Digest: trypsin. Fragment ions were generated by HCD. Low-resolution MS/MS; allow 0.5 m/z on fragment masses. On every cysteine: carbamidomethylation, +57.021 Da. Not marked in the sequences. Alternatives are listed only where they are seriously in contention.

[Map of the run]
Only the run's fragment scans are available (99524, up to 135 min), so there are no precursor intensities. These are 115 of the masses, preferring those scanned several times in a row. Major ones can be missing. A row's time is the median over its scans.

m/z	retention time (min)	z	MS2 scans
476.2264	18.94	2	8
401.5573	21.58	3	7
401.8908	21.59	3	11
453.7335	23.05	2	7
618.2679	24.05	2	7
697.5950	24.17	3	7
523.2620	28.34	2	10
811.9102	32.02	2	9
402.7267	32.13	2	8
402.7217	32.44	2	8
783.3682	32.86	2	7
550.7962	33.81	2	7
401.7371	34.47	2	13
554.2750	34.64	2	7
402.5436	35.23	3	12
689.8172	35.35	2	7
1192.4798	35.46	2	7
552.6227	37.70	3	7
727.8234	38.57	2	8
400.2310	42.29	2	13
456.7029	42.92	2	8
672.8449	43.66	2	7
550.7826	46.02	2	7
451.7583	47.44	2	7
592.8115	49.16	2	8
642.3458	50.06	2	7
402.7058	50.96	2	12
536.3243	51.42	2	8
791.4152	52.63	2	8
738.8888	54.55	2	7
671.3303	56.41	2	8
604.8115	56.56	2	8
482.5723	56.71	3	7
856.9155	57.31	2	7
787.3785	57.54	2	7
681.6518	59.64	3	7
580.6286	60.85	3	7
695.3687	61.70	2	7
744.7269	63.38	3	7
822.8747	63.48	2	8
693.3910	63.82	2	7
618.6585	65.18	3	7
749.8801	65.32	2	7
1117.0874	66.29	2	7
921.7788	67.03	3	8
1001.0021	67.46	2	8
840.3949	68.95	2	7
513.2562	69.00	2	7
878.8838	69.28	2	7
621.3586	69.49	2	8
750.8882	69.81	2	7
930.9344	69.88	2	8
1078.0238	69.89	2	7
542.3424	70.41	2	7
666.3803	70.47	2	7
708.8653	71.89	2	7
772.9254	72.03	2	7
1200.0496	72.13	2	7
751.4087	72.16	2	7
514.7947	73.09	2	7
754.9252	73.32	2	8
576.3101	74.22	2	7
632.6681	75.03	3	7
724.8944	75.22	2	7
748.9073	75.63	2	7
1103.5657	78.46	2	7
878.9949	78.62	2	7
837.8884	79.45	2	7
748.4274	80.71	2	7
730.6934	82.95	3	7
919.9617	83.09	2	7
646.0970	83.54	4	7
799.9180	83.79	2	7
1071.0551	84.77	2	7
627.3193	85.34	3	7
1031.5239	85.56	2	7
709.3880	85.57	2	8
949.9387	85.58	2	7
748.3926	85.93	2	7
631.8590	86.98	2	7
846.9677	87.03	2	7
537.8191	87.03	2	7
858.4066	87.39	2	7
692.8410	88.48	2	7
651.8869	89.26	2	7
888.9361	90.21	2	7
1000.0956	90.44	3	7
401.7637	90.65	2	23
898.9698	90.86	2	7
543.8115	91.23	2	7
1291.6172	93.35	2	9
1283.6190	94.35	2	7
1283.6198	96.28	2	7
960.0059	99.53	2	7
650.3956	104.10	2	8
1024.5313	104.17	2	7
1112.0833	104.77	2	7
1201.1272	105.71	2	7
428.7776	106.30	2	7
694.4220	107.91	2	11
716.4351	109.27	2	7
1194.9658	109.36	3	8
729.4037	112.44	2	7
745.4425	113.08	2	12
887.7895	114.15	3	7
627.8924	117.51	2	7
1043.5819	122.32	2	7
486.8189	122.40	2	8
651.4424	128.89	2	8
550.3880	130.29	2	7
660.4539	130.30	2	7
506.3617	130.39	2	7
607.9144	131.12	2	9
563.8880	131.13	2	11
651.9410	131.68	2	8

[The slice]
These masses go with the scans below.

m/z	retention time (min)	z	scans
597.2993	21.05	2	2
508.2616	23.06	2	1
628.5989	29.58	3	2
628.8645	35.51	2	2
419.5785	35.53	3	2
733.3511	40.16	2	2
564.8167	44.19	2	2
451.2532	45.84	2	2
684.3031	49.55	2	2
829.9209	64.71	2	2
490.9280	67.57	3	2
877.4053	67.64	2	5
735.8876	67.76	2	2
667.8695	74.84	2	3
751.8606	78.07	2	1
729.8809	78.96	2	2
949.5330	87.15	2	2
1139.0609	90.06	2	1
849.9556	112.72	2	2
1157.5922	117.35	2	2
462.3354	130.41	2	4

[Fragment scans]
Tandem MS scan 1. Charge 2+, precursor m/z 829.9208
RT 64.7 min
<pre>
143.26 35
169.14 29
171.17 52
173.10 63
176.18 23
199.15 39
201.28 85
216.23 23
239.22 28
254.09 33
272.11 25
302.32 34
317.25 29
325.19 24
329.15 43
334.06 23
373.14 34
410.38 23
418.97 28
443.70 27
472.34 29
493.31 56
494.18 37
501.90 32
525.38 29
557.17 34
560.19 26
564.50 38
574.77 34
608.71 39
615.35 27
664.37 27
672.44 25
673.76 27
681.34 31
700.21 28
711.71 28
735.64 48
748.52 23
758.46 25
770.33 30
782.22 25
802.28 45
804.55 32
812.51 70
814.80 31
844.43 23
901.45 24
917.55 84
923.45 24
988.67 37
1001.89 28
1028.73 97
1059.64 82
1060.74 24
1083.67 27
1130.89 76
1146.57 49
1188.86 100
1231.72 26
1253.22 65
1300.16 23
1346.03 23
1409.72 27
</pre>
Rank 1: EAINTAAAIGDDTLQR 0.99
Labelled peaks: 173.10 is a(2); 201.28 is b(2); 410.38 is b(4)-18; 615.35 is y(5)-17; 673.76 is y(13)^2; 804.55 is y(7); 917.55 is y(8); 988.67 is y(9); 1059.64 is y(10); 1060.74 is y(10) 13C; 1130.89 is y(11); 1231.72 is y(12); 1346.03 is y(13)

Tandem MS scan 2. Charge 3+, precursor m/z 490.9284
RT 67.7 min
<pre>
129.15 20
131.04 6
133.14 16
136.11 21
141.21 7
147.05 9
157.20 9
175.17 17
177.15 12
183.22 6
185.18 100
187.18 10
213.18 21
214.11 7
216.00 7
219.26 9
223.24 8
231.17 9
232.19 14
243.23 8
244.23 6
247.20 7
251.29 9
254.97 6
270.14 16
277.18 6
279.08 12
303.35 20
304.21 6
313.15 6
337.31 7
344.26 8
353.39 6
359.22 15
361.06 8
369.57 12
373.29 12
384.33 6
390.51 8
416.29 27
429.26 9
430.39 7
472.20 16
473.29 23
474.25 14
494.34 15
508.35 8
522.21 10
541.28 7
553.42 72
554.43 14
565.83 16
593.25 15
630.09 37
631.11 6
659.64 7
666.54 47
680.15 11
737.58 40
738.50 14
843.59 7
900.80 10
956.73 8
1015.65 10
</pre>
Rank 1: LVGADDYALHLAGR 0.99
Labelled peaks: 136.11 is imm Y; 157.20 is y(1)-18; 175.17 is y(1); 185.18 is a(2); 213.18 is b(2); 232.19 is y(2); 270.14 is b(3); 303.35 is y(3); 369.57 is y(7)^2; 416.29 is y(4); 508.35 is y(9)^2; 553.42 is y(5); 554.43 is y(5) 13C; 565.83 is y(10)^2; 630.09 is y(12)^2; 666.54 is y(6); 737.58 is y(7); 738.50 is y(7) 13C; 1015.65 is y(9)

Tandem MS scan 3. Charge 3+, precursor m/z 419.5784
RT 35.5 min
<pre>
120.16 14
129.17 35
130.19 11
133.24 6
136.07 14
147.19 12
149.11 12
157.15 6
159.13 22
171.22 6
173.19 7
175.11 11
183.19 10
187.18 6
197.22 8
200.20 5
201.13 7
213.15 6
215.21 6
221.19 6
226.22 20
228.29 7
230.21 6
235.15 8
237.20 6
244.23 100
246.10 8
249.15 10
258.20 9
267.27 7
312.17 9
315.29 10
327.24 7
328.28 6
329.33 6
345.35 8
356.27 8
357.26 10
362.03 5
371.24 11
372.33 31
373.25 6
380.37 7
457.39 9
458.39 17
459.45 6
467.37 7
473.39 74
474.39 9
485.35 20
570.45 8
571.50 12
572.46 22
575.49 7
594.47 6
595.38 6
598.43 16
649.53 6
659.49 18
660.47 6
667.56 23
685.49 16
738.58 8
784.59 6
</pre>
Rank 1: KVGAELSVTGAPK 0.99
Labelled peaks: 129.17 is y(1)-18; 147.19 is y(1); 200.20 is a(2); 226.22 is y(2)-18; 228.29 is b(2); 237.20 is y(5)^2; 244.23 is y(2); 267.27 is b(3)-18; 315.29 is y(3); 356.27 is b(4); 372.33 is y(4); 373.25 is y(4) 13C; 457.39 is a(5); 467.37 is b(5)-18; 473.39 is y(5); 474.39 is y(5) 13C; 485.35 is b(5); 572.46 is y(6); 598.43 is b(6); 659.49 is y(7); 660.47 is y(7) 13C; 685.49 is b(7); 784.59 is b(8)

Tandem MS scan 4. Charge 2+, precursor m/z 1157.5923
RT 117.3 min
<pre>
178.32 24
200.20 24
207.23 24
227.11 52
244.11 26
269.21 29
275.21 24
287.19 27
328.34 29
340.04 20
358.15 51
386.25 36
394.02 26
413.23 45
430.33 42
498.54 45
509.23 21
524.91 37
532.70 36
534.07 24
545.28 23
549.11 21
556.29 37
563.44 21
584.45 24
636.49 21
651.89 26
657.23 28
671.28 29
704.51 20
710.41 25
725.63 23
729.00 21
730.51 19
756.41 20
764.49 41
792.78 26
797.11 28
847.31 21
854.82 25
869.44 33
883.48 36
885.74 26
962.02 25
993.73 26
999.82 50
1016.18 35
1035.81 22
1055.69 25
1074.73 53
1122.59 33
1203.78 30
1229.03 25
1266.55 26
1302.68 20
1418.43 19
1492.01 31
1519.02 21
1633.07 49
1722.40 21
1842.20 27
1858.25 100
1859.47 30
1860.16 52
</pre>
Rank 1: VSAQAPEITDEVLEQTLSDLR 0.90
Labelled peaks: 386.25 is b(4); 651.89 is y(11)^2; 704.51 is y(6); 1055.69 is y(19)-18^2; 1074.73 is y(9); 1302.68 is y(11); 1519.02 is y(13); 1858.25 is y(16)

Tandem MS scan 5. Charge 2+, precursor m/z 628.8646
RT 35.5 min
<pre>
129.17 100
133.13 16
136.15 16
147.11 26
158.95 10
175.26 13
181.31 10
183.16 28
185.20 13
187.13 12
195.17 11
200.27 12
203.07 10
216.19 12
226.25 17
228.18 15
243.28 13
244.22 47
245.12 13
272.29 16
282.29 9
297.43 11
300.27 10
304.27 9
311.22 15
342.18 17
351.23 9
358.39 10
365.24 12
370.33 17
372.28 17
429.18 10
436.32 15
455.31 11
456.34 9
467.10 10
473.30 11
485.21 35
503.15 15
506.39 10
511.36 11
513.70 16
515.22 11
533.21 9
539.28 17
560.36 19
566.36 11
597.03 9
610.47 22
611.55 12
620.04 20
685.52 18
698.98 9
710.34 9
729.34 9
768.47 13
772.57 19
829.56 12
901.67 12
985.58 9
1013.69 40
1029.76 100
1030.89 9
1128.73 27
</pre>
Same neutral mass as scan 3, at another charge and at about the same time. Recurring here: scan 3's b(2), b(5), b(7), y(1), y(2), y(4) and y(5).
Rank 1: KVGAELSVTGAPK 0.99
Labelled peaks: 129.17 is y(1)-18; 147.11 is y(1); 200.27 is a(2); 226.25 is y(2)-18; 228.18 is b(2); 244.22 is y(2); 372.28 is y(4); 455.31 is y(5)-18; 473.30 is y(5); 485.21 is b(5); 620.04 is prec-18^2; 685.52 is b(7); 772.57 is y(8); 901.67 is y(9); 1013.69 is b(11); 1029.76 is y(11); 1030.89 is y(11) 13C; 1128.73 is y(12)

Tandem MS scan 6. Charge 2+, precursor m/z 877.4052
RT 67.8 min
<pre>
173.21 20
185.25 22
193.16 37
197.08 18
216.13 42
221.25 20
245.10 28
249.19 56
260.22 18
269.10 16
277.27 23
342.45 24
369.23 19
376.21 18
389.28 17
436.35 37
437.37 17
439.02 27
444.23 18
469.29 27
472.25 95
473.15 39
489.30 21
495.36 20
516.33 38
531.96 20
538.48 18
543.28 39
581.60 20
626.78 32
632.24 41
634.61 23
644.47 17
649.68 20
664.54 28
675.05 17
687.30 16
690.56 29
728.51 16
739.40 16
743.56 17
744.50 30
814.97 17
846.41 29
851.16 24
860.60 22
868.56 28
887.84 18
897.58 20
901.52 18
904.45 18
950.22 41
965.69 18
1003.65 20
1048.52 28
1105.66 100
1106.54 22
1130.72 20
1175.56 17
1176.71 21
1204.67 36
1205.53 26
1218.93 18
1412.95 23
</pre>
Rank 1: GYNTNVGDEGGFAPDLK 0.99
Labelled peaks: 193.16 is a(2); 221.25 is b(2); 260.22 is y(2); 436.35 is b(4); 472.25 is y(4); 473.15 is y(4) 13C; 543.28 is y(5); 632.24 is b(6)-17; 690.56 is y(6); 868.56 is prec-18^2; 950.22 is b(9); 1048.52 is y(10); 1105.66 is y(11); 1106.54 is y(11) 13C; 1204.67 is y(12); 1205.53 is y(12) 13C

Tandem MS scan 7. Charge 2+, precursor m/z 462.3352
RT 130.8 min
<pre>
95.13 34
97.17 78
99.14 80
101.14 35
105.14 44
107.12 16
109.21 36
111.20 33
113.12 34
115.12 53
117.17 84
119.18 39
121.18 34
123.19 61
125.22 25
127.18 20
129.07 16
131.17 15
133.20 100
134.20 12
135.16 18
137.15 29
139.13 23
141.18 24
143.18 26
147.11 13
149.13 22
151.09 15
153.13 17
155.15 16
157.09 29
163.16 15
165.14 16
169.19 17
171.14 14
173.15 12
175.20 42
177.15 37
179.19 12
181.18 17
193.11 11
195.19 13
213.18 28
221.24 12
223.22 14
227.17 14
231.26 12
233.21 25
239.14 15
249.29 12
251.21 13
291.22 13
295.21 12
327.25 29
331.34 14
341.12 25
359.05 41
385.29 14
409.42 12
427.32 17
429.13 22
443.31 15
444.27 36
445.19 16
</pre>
Rank 1: no reliable match

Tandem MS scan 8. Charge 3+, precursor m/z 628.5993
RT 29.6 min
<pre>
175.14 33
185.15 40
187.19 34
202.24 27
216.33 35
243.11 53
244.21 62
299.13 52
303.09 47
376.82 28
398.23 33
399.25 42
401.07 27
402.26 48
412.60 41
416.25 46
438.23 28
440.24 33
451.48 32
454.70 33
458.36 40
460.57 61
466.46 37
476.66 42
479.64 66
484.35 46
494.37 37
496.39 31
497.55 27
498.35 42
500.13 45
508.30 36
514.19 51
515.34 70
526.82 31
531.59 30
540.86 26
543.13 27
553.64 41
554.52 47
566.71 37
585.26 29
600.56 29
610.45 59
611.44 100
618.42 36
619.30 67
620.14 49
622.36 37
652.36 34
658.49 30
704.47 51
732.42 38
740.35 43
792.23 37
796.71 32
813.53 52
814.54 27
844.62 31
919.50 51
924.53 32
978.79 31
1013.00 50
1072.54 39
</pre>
Rank 1: NQGLSM[+15.9949]SSDAHADEYSR 0.90
Labelled peaks: 175.14 is y(1); 243.11 is b(2); 500.13 is b(5); 619.30 is y(11)^2; 740.35 is y(6)

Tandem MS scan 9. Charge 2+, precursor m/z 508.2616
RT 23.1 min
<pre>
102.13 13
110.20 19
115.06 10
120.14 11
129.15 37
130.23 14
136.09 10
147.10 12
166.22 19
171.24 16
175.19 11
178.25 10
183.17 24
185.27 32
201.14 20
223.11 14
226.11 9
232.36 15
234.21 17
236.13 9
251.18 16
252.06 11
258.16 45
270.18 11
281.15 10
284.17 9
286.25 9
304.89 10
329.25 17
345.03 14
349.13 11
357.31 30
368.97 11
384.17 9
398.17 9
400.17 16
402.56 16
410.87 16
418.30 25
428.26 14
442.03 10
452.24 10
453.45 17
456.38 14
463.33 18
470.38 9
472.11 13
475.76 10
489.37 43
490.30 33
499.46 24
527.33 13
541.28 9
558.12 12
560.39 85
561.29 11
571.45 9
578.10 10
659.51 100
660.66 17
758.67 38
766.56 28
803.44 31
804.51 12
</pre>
Rank 1: AGEVVAAGEGR 0.99
Labelled peaks: 129.15 is b(2); 175.19 is y(1); 232.36 is y(2); 258.16 is b(3); 329.25 is a(4); 357.31 is b(4); 418.30 is y(4); 456.38 is b(5); 489.37 is y(5); 499.46 is prec-18^2; 527.33 is b(6); 560.39 is y(6); 561.29 is y(6) 13C; 659.51 is y(7); 660.66 is y(7) 13C; 758.67 is y(8)

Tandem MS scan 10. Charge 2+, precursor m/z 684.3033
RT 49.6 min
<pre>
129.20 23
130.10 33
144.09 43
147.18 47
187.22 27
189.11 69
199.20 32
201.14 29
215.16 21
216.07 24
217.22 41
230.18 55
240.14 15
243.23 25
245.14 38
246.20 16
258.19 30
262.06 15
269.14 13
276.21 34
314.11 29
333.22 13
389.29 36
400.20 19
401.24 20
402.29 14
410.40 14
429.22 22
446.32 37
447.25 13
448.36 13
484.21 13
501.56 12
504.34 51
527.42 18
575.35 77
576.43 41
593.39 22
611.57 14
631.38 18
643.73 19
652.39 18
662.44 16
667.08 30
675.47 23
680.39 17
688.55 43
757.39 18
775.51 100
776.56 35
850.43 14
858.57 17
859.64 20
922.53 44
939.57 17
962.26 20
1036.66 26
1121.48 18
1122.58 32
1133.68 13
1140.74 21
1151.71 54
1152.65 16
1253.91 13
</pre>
Rank 1: DTDNM[+15.9949]SLADIEK 0.99
Labelled peaks: 129.20 is y(1)-18; 147.18 is y(1); 189.11 is a(2); 199.20 is b(2)-18; 217.22 is b(2); 258.19 is y(2)-18; 276.21 is y(2); 314.11 is b(3)-18; 389.29 is y(3); 429.22 is b(4)-17; 446.32 is b(4); 447.25 is b(4) 13C; 504.34 is y(4); 575.35 is y(5); 593.39 is b(5); 675.47 is prec-18^2; 680.39 is b(6); 688.55 is y(6); 775.51 is y(7); 776.56 is y(7) 13C; 922.53 is y(8); 1036.66 is y(9); 1151.71 is y(10); 1152.65 is y(10) 13C

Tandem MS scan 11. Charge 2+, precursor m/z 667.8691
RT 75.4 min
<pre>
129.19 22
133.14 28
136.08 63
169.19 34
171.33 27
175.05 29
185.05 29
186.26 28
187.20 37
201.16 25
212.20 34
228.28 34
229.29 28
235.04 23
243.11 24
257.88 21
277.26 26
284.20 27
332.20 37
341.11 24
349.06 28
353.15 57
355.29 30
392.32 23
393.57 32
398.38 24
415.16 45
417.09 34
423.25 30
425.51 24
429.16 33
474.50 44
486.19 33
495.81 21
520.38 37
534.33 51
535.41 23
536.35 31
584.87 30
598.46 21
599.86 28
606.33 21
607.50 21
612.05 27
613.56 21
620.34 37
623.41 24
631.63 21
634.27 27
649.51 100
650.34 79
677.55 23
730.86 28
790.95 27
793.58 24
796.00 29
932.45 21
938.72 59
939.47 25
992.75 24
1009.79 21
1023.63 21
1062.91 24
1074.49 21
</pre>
Rank 1: LGLLSTTDPVYR 0.80
Labelled peaks: 136.08 is imm Y; 171.33 is b(2); 175.05 is y(1); 284.20 is b(3); 534.33 is y(4); 535.41 is y(4) 13C; 649.51 is y(5); 938.72 is y(8)

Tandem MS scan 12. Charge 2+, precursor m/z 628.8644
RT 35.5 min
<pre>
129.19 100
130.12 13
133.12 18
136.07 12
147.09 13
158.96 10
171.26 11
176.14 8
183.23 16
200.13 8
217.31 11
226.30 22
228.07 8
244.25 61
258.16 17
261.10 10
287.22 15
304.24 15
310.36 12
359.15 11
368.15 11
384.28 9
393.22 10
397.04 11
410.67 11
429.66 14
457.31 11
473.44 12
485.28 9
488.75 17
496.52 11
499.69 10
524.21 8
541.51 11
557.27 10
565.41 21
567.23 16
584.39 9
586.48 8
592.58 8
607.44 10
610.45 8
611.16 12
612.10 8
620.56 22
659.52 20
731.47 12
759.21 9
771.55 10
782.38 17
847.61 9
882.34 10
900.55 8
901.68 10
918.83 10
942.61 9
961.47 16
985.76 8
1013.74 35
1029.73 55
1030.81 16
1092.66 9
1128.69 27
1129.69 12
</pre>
The same precursor as scan 5 and at about the same time. Shared peaks include scan 5's b(5), b(11), y(1), y(2), y(5), y(9), y(11) and y(12).
Rank 1: KVGAELSVTGAPK 0.99
Labelled peaks: 129.19 is y(1)-18; 147.09 is y(1); 200.13 is a(2); 226.30 is y(2)-18; 228.07 is b(2); 244.25 is y(2); 457.31 is a(5); 473.44 is y(5); 485.28 is b(5); 659.52 is y(7); 901.68 is y(9); 942.61 is b(10); 1013.74 is b(11); 1029.73 is y(11); 1030.81 is y(11) 13C; 1092.66 is b(12)-18; 1128.69 is y(12); 1129.69 is y(12) 13C

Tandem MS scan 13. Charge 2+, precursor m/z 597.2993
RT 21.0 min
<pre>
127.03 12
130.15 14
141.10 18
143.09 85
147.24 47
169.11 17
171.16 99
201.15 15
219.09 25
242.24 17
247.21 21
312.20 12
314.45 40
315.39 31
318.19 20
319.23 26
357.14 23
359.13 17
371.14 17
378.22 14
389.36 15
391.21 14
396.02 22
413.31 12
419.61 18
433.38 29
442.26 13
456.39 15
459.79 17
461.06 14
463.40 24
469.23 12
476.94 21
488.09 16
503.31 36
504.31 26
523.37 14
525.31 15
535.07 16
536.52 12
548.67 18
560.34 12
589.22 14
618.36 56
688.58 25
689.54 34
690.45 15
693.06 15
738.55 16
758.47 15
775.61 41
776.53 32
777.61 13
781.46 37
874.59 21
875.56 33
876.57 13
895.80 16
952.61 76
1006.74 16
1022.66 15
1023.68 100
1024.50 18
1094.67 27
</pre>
Rank 1: VAAGNYNANATK 0.99
Labelled peaks: 130.15 is y(1)-17; 143.09 is a(2); 147.24 is y(1); 171.16 is b(2); 242.24 is b(3); 319.23 is y(3); 413.31 is b(5); 433.38 is y(4); 476.94 is y(9)^2; 618.36 is y(6); 781.46 is y(7); 875.56 is b(9); 876.57 is b(9) 13C; 952.61 is y(9); 1023.68 is y(10); 1024.50 is y(10) 13C; 1094.67 is y(11)

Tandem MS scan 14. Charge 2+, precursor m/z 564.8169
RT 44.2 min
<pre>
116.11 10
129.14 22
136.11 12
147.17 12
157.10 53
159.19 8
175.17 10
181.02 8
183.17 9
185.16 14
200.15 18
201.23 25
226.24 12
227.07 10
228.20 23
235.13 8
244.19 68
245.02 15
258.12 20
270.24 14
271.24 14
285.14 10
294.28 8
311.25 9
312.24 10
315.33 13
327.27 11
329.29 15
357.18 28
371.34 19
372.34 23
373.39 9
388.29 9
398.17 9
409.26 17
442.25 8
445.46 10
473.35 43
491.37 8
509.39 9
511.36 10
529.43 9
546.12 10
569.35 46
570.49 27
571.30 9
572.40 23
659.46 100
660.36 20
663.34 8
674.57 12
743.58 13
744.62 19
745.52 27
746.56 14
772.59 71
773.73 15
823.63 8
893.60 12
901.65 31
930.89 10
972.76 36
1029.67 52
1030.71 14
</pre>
Compared with scan 3, the neutral mass is about 128.09 Da lighter. Recurring here: scan 3's y(1), y(2), y(3), y(4), y(5), y(6) and y(7). Moved by the same mass: that scan's b(4) to 228.20 (b(3) here), b(5) to 357.18 (b(4) here).
Rank 1: VGAELSVTGAPK 0.99
Labelled peaks: 129.14 is a(2) or y(1)-18; 147.17 is y(1); 157.10 is b(2); 200.15 is a(3); 226.24 is y(2)-18; 228.20 is b(3); 244.19 is y(2); 315.33 is y(3); 329.29 is a(4); 357.18 is b(4); 372.34 is y(4); 473.35 is y(5); 572.40 is y(6); 659.46 is y(7); 660.36 is y(7) 13C; 772.59 is y(8); 773.73 is y(8) 13C; 901.65 is y(9); 972.76 is y(10); 1029.67 is y(11); 1030.71 is y(11) 13C

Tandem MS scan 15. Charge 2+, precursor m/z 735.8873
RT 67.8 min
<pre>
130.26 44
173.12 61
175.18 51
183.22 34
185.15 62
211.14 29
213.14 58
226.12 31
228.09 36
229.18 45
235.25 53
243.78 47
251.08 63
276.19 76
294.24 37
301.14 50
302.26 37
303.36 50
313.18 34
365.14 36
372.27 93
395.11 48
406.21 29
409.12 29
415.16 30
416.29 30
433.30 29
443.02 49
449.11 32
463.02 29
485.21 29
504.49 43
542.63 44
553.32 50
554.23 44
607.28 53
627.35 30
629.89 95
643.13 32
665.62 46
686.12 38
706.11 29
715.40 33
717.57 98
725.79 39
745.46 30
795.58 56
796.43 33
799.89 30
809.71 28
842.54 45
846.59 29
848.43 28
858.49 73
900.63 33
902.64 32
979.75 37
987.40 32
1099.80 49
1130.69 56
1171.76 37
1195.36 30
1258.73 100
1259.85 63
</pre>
Same neutral mass as scan 2, at another charge and at about the same time. Recurring here: scan 2's b(2), y(1), y(3), y(4), y(5) and y(12)^2.
Rank 1: LVGADDYALHLAGR 0.99
Labelled peaks: 175.18 is y(1); 185.15 is a(2); 213.14 is b(2); 303.36 is y(3); 416.29 is y(4); 553.32 is y(5); 629.89 is y(12)^2; 900.63 is y(8); 1130.69 is y(10); 1258.73 is y(12); 1259.85 is y(12) 13C

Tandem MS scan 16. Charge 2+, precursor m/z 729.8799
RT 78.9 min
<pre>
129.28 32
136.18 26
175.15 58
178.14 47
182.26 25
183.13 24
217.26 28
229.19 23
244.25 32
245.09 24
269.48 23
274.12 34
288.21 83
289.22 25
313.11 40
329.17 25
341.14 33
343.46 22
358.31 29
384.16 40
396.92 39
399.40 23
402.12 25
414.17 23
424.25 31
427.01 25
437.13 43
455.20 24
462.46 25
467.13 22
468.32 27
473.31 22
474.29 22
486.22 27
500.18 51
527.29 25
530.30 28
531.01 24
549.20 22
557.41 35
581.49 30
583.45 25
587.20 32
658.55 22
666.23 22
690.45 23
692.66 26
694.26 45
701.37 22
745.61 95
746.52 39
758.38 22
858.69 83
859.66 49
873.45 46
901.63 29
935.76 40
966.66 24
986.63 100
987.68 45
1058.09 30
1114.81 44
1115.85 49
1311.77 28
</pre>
Rank 1: ASDAGAQLSALADIR 0.99
Labelled peaks: 175.15 is y(1); 274.12 is b(3); 288.21 is y(2); 384.16 is b(5)-18; 402.12 is b(5); 455.20 is b(6)-18; 473.31 is b(6); 474.29 is y(4); 587.20 is y(5); 658.55 is y(6); 694.26 is y(14)^2; 745.61 is y(7); 746.52 is y(7) 13C; 858.69 is y(8); 859.66 is y(8) 13C; 986.63 is y(9); 987.68 is y(9) 13C; 1114.81 is y(11)

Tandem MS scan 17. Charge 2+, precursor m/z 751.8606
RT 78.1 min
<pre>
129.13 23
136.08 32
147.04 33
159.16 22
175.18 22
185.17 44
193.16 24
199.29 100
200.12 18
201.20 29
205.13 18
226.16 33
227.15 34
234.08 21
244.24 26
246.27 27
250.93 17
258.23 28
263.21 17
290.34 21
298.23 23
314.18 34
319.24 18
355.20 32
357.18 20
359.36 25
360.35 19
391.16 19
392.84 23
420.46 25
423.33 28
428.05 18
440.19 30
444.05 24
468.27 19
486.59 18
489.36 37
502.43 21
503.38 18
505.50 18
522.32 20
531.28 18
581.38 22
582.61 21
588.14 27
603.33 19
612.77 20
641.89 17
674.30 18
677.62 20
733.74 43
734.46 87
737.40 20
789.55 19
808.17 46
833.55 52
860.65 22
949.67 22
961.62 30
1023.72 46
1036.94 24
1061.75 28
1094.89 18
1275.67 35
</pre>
Rank 1: GYSTATDVADYLAR 0.90
Labelled peaks: 136.08 is imm Y; 175.18 is y(1); 193.16 is a(2); 246.27 is y(2); 290.34 is b(3)-18; 359.36 is y(3); 391.16 is b(4)-18; 522.32 is y(4); 581.38 is b(6); 641.89 is y(12)^2; 789.55 is y(7)-18; 1023.72 is y(9)

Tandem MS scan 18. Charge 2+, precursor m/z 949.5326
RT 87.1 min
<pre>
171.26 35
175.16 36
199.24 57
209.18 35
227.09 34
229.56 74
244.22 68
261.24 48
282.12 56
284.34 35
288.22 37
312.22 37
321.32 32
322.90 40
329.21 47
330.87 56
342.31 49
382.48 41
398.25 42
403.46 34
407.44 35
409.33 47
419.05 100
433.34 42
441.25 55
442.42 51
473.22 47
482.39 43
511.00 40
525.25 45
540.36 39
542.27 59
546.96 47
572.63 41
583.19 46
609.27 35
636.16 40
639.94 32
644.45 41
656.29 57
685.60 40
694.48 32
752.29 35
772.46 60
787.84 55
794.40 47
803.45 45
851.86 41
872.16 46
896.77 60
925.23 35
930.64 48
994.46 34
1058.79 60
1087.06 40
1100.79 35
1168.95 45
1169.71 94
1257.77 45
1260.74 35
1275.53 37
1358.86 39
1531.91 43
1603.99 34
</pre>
Rank 1: VVLEVTAQQDGVLQSIAK 0.90
Labelled peaks: 171.26 is a(2); 199.24 is b(2); 284.34 is a(3); 312.22 is b(3); 441.25 is b(4); 540.36 is b(5); 694.48 is b(7)-18; 930.64 is y(9); 1058.79 is y(10); 1257.77 is y(12); 1358.86 is y(13)

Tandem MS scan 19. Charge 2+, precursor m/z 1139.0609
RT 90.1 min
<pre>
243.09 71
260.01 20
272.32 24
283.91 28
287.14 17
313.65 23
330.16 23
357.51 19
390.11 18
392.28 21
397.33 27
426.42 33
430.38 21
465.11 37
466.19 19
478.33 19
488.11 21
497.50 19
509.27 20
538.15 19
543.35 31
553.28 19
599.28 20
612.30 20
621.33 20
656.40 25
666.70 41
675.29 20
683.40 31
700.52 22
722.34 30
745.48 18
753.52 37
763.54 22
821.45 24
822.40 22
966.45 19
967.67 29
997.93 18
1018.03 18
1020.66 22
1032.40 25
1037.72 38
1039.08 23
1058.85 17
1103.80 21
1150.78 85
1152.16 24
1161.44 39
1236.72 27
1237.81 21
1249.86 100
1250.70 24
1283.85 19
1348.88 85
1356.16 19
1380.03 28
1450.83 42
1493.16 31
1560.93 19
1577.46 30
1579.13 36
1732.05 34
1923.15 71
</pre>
Rank 1: NDANGDIQTVVLNNYDLTAAR 0.90
Labelled peaks: 397.33 is b(4)-18; 675.29 is y(12)^2; 683.40 is b(7)-17; 700.52 is b(7); 1020.66 is y(9)-17; 1037.72 is y(9); 1150.78 is y(10); 1249.86 is y(11); 1250.70 is y(11) 13C; 1348.88 is y(12); 1450.83 is b(14)-18; 1560.93 is y(14)-17

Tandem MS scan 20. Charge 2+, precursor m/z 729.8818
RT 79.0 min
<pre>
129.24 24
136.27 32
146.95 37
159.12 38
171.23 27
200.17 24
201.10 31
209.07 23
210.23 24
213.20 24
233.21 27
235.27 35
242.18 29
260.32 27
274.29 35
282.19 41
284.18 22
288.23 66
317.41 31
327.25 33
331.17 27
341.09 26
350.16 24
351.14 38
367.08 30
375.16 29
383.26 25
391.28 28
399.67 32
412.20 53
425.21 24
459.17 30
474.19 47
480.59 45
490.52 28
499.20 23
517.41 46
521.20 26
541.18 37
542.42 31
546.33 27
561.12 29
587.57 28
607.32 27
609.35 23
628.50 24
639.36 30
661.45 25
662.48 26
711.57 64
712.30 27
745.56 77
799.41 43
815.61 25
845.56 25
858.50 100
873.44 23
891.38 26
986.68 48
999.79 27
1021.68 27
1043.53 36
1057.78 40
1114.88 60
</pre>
The same precursor as scan 16 and at about the same time. Shared peaks include that scan's b(3), y(2), y(4), y(5), y(7), y(8), y(9) and y(11).
Rank 1: ASDAGAQLSALADIR 0.99
Labelled peaks: 159.12 is b(2); 274.29 is b(3); 288.23 is y(2); 327.25 is b(4)-18; 474.19 is y(4); 587.57 is y(5); 745.56 is y(7); 858.50 is y(8); 986.68 is y(9); 1057.78 is y(10); 1114.88 is y(11)

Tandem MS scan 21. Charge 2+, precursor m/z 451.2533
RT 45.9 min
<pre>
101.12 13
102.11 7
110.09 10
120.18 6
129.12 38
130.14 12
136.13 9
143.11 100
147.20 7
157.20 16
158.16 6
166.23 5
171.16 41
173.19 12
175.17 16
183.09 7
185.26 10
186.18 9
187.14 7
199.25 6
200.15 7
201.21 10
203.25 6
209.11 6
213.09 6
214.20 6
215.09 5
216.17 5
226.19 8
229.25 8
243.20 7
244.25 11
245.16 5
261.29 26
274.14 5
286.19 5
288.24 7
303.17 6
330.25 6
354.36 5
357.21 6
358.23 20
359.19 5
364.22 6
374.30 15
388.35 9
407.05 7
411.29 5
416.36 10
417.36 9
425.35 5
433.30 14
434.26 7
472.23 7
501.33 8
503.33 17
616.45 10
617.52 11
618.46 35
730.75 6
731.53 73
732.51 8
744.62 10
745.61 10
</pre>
Rank 1: AVLDELNK 0.98
Labelled peaks: 129.12 is y(1)-18; 143.11 is a(2); 147.20 is y(1); 171.16 is b(2); 244.25 is y(2)-17; 261.29 is y(2); 374.30 is y(3); 503.33 is y(4); 618.46 is y(5); 731.53 is y(6); 732.51 is y(6) 13C

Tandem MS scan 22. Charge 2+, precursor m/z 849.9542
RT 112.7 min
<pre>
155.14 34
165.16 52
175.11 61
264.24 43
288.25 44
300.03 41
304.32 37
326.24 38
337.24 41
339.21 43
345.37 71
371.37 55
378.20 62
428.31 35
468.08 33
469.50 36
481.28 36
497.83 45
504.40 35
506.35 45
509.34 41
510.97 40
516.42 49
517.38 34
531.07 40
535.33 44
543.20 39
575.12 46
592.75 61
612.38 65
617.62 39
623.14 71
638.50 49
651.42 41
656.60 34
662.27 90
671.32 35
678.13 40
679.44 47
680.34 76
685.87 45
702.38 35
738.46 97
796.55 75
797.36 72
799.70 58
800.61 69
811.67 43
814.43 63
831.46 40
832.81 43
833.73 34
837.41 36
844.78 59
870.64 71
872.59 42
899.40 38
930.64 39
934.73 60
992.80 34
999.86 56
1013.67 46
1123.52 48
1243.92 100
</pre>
Rank 1: TGELDALEAQAAALGLR 0.90
Labelled peaks: 175.11 is y(1); 288.25 is b(3) or y(2); 345.37 is y(3); 516.42 is b(5); 592.75 is y(12)^2; 799.70 is y(8); 870.64 is y(9); 999.86 is y(10)

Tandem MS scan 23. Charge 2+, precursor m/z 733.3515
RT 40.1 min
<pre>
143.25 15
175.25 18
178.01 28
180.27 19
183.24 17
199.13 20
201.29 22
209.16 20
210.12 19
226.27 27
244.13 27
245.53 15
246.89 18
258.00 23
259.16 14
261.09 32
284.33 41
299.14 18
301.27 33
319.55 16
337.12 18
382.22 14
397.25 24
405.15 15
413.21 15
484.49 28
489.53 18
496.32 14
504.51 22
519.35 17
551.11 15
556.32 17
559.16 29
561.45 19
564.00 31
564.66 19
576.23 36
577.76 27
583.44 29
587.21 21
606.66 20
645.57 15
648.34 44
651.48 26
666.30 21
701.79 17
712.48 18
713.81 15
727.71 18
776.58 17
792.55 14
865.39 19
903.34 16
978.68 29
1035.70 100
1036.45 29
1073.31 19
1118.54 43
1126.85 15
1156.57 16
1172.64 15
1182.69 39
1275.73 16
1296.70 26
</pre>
Rank 1: AVLM[+15.9949]GGEESGGLSSR 0.99
Labelled peaks: 143.25 is a(2); 175.25 is y(1); 284.33 is b(3); 519.35 is y(5); 576.23 is y(6); 645.57 is y(7)-18; 648.34 is y(13)^2; 792.55 is y(8); 978.68 is y(10); 1035.70 is y(11); 1182.69 is y(12)

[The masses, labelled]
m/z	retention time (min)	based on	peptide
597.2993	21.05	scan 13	VAAGNYNANATK
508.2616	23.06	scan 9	AGEVVAAGEGR
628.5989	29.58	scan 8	NQGLSM[+15.9949]SSDAHADEYSR
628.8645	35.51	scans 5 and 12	KVGAELSVTGAPK
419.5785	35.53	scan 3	KVGAELSVTGAPK
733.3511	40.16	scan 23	AVLM[+15.9949]GGEESGGLSSR
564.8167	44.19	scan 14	VGAELSVTGAPK
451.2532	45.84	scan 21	AVLDELNK
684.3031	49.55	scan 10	DTDNM[+15.9949]SLADIEK
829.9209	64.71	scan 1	EAINTAAAIGDDTLQR
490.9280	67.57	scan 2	LVGADDYALHLAGR
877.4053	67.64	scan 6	GYNTNVGDEGGFAPDLK
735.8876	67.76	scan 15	LVGADDYALHLAGR
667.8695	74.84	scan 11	LGLLSTTDPVYR (uncertain)
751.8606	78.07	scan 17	GYSTATDVADYLAR
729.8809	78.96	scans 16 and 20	ASDAGAQLSALADIR
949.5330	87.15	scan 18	VVLEVTAQQDGVLQSIAK
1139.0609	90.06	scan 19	NDANGDIQTVVLNNYDLTAAR
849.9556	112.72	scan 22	TGELDALEAQAAALGLR
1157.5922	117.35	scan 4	VSAQAPEITDEVLEQTLSDLR
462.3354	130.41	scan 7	not assigned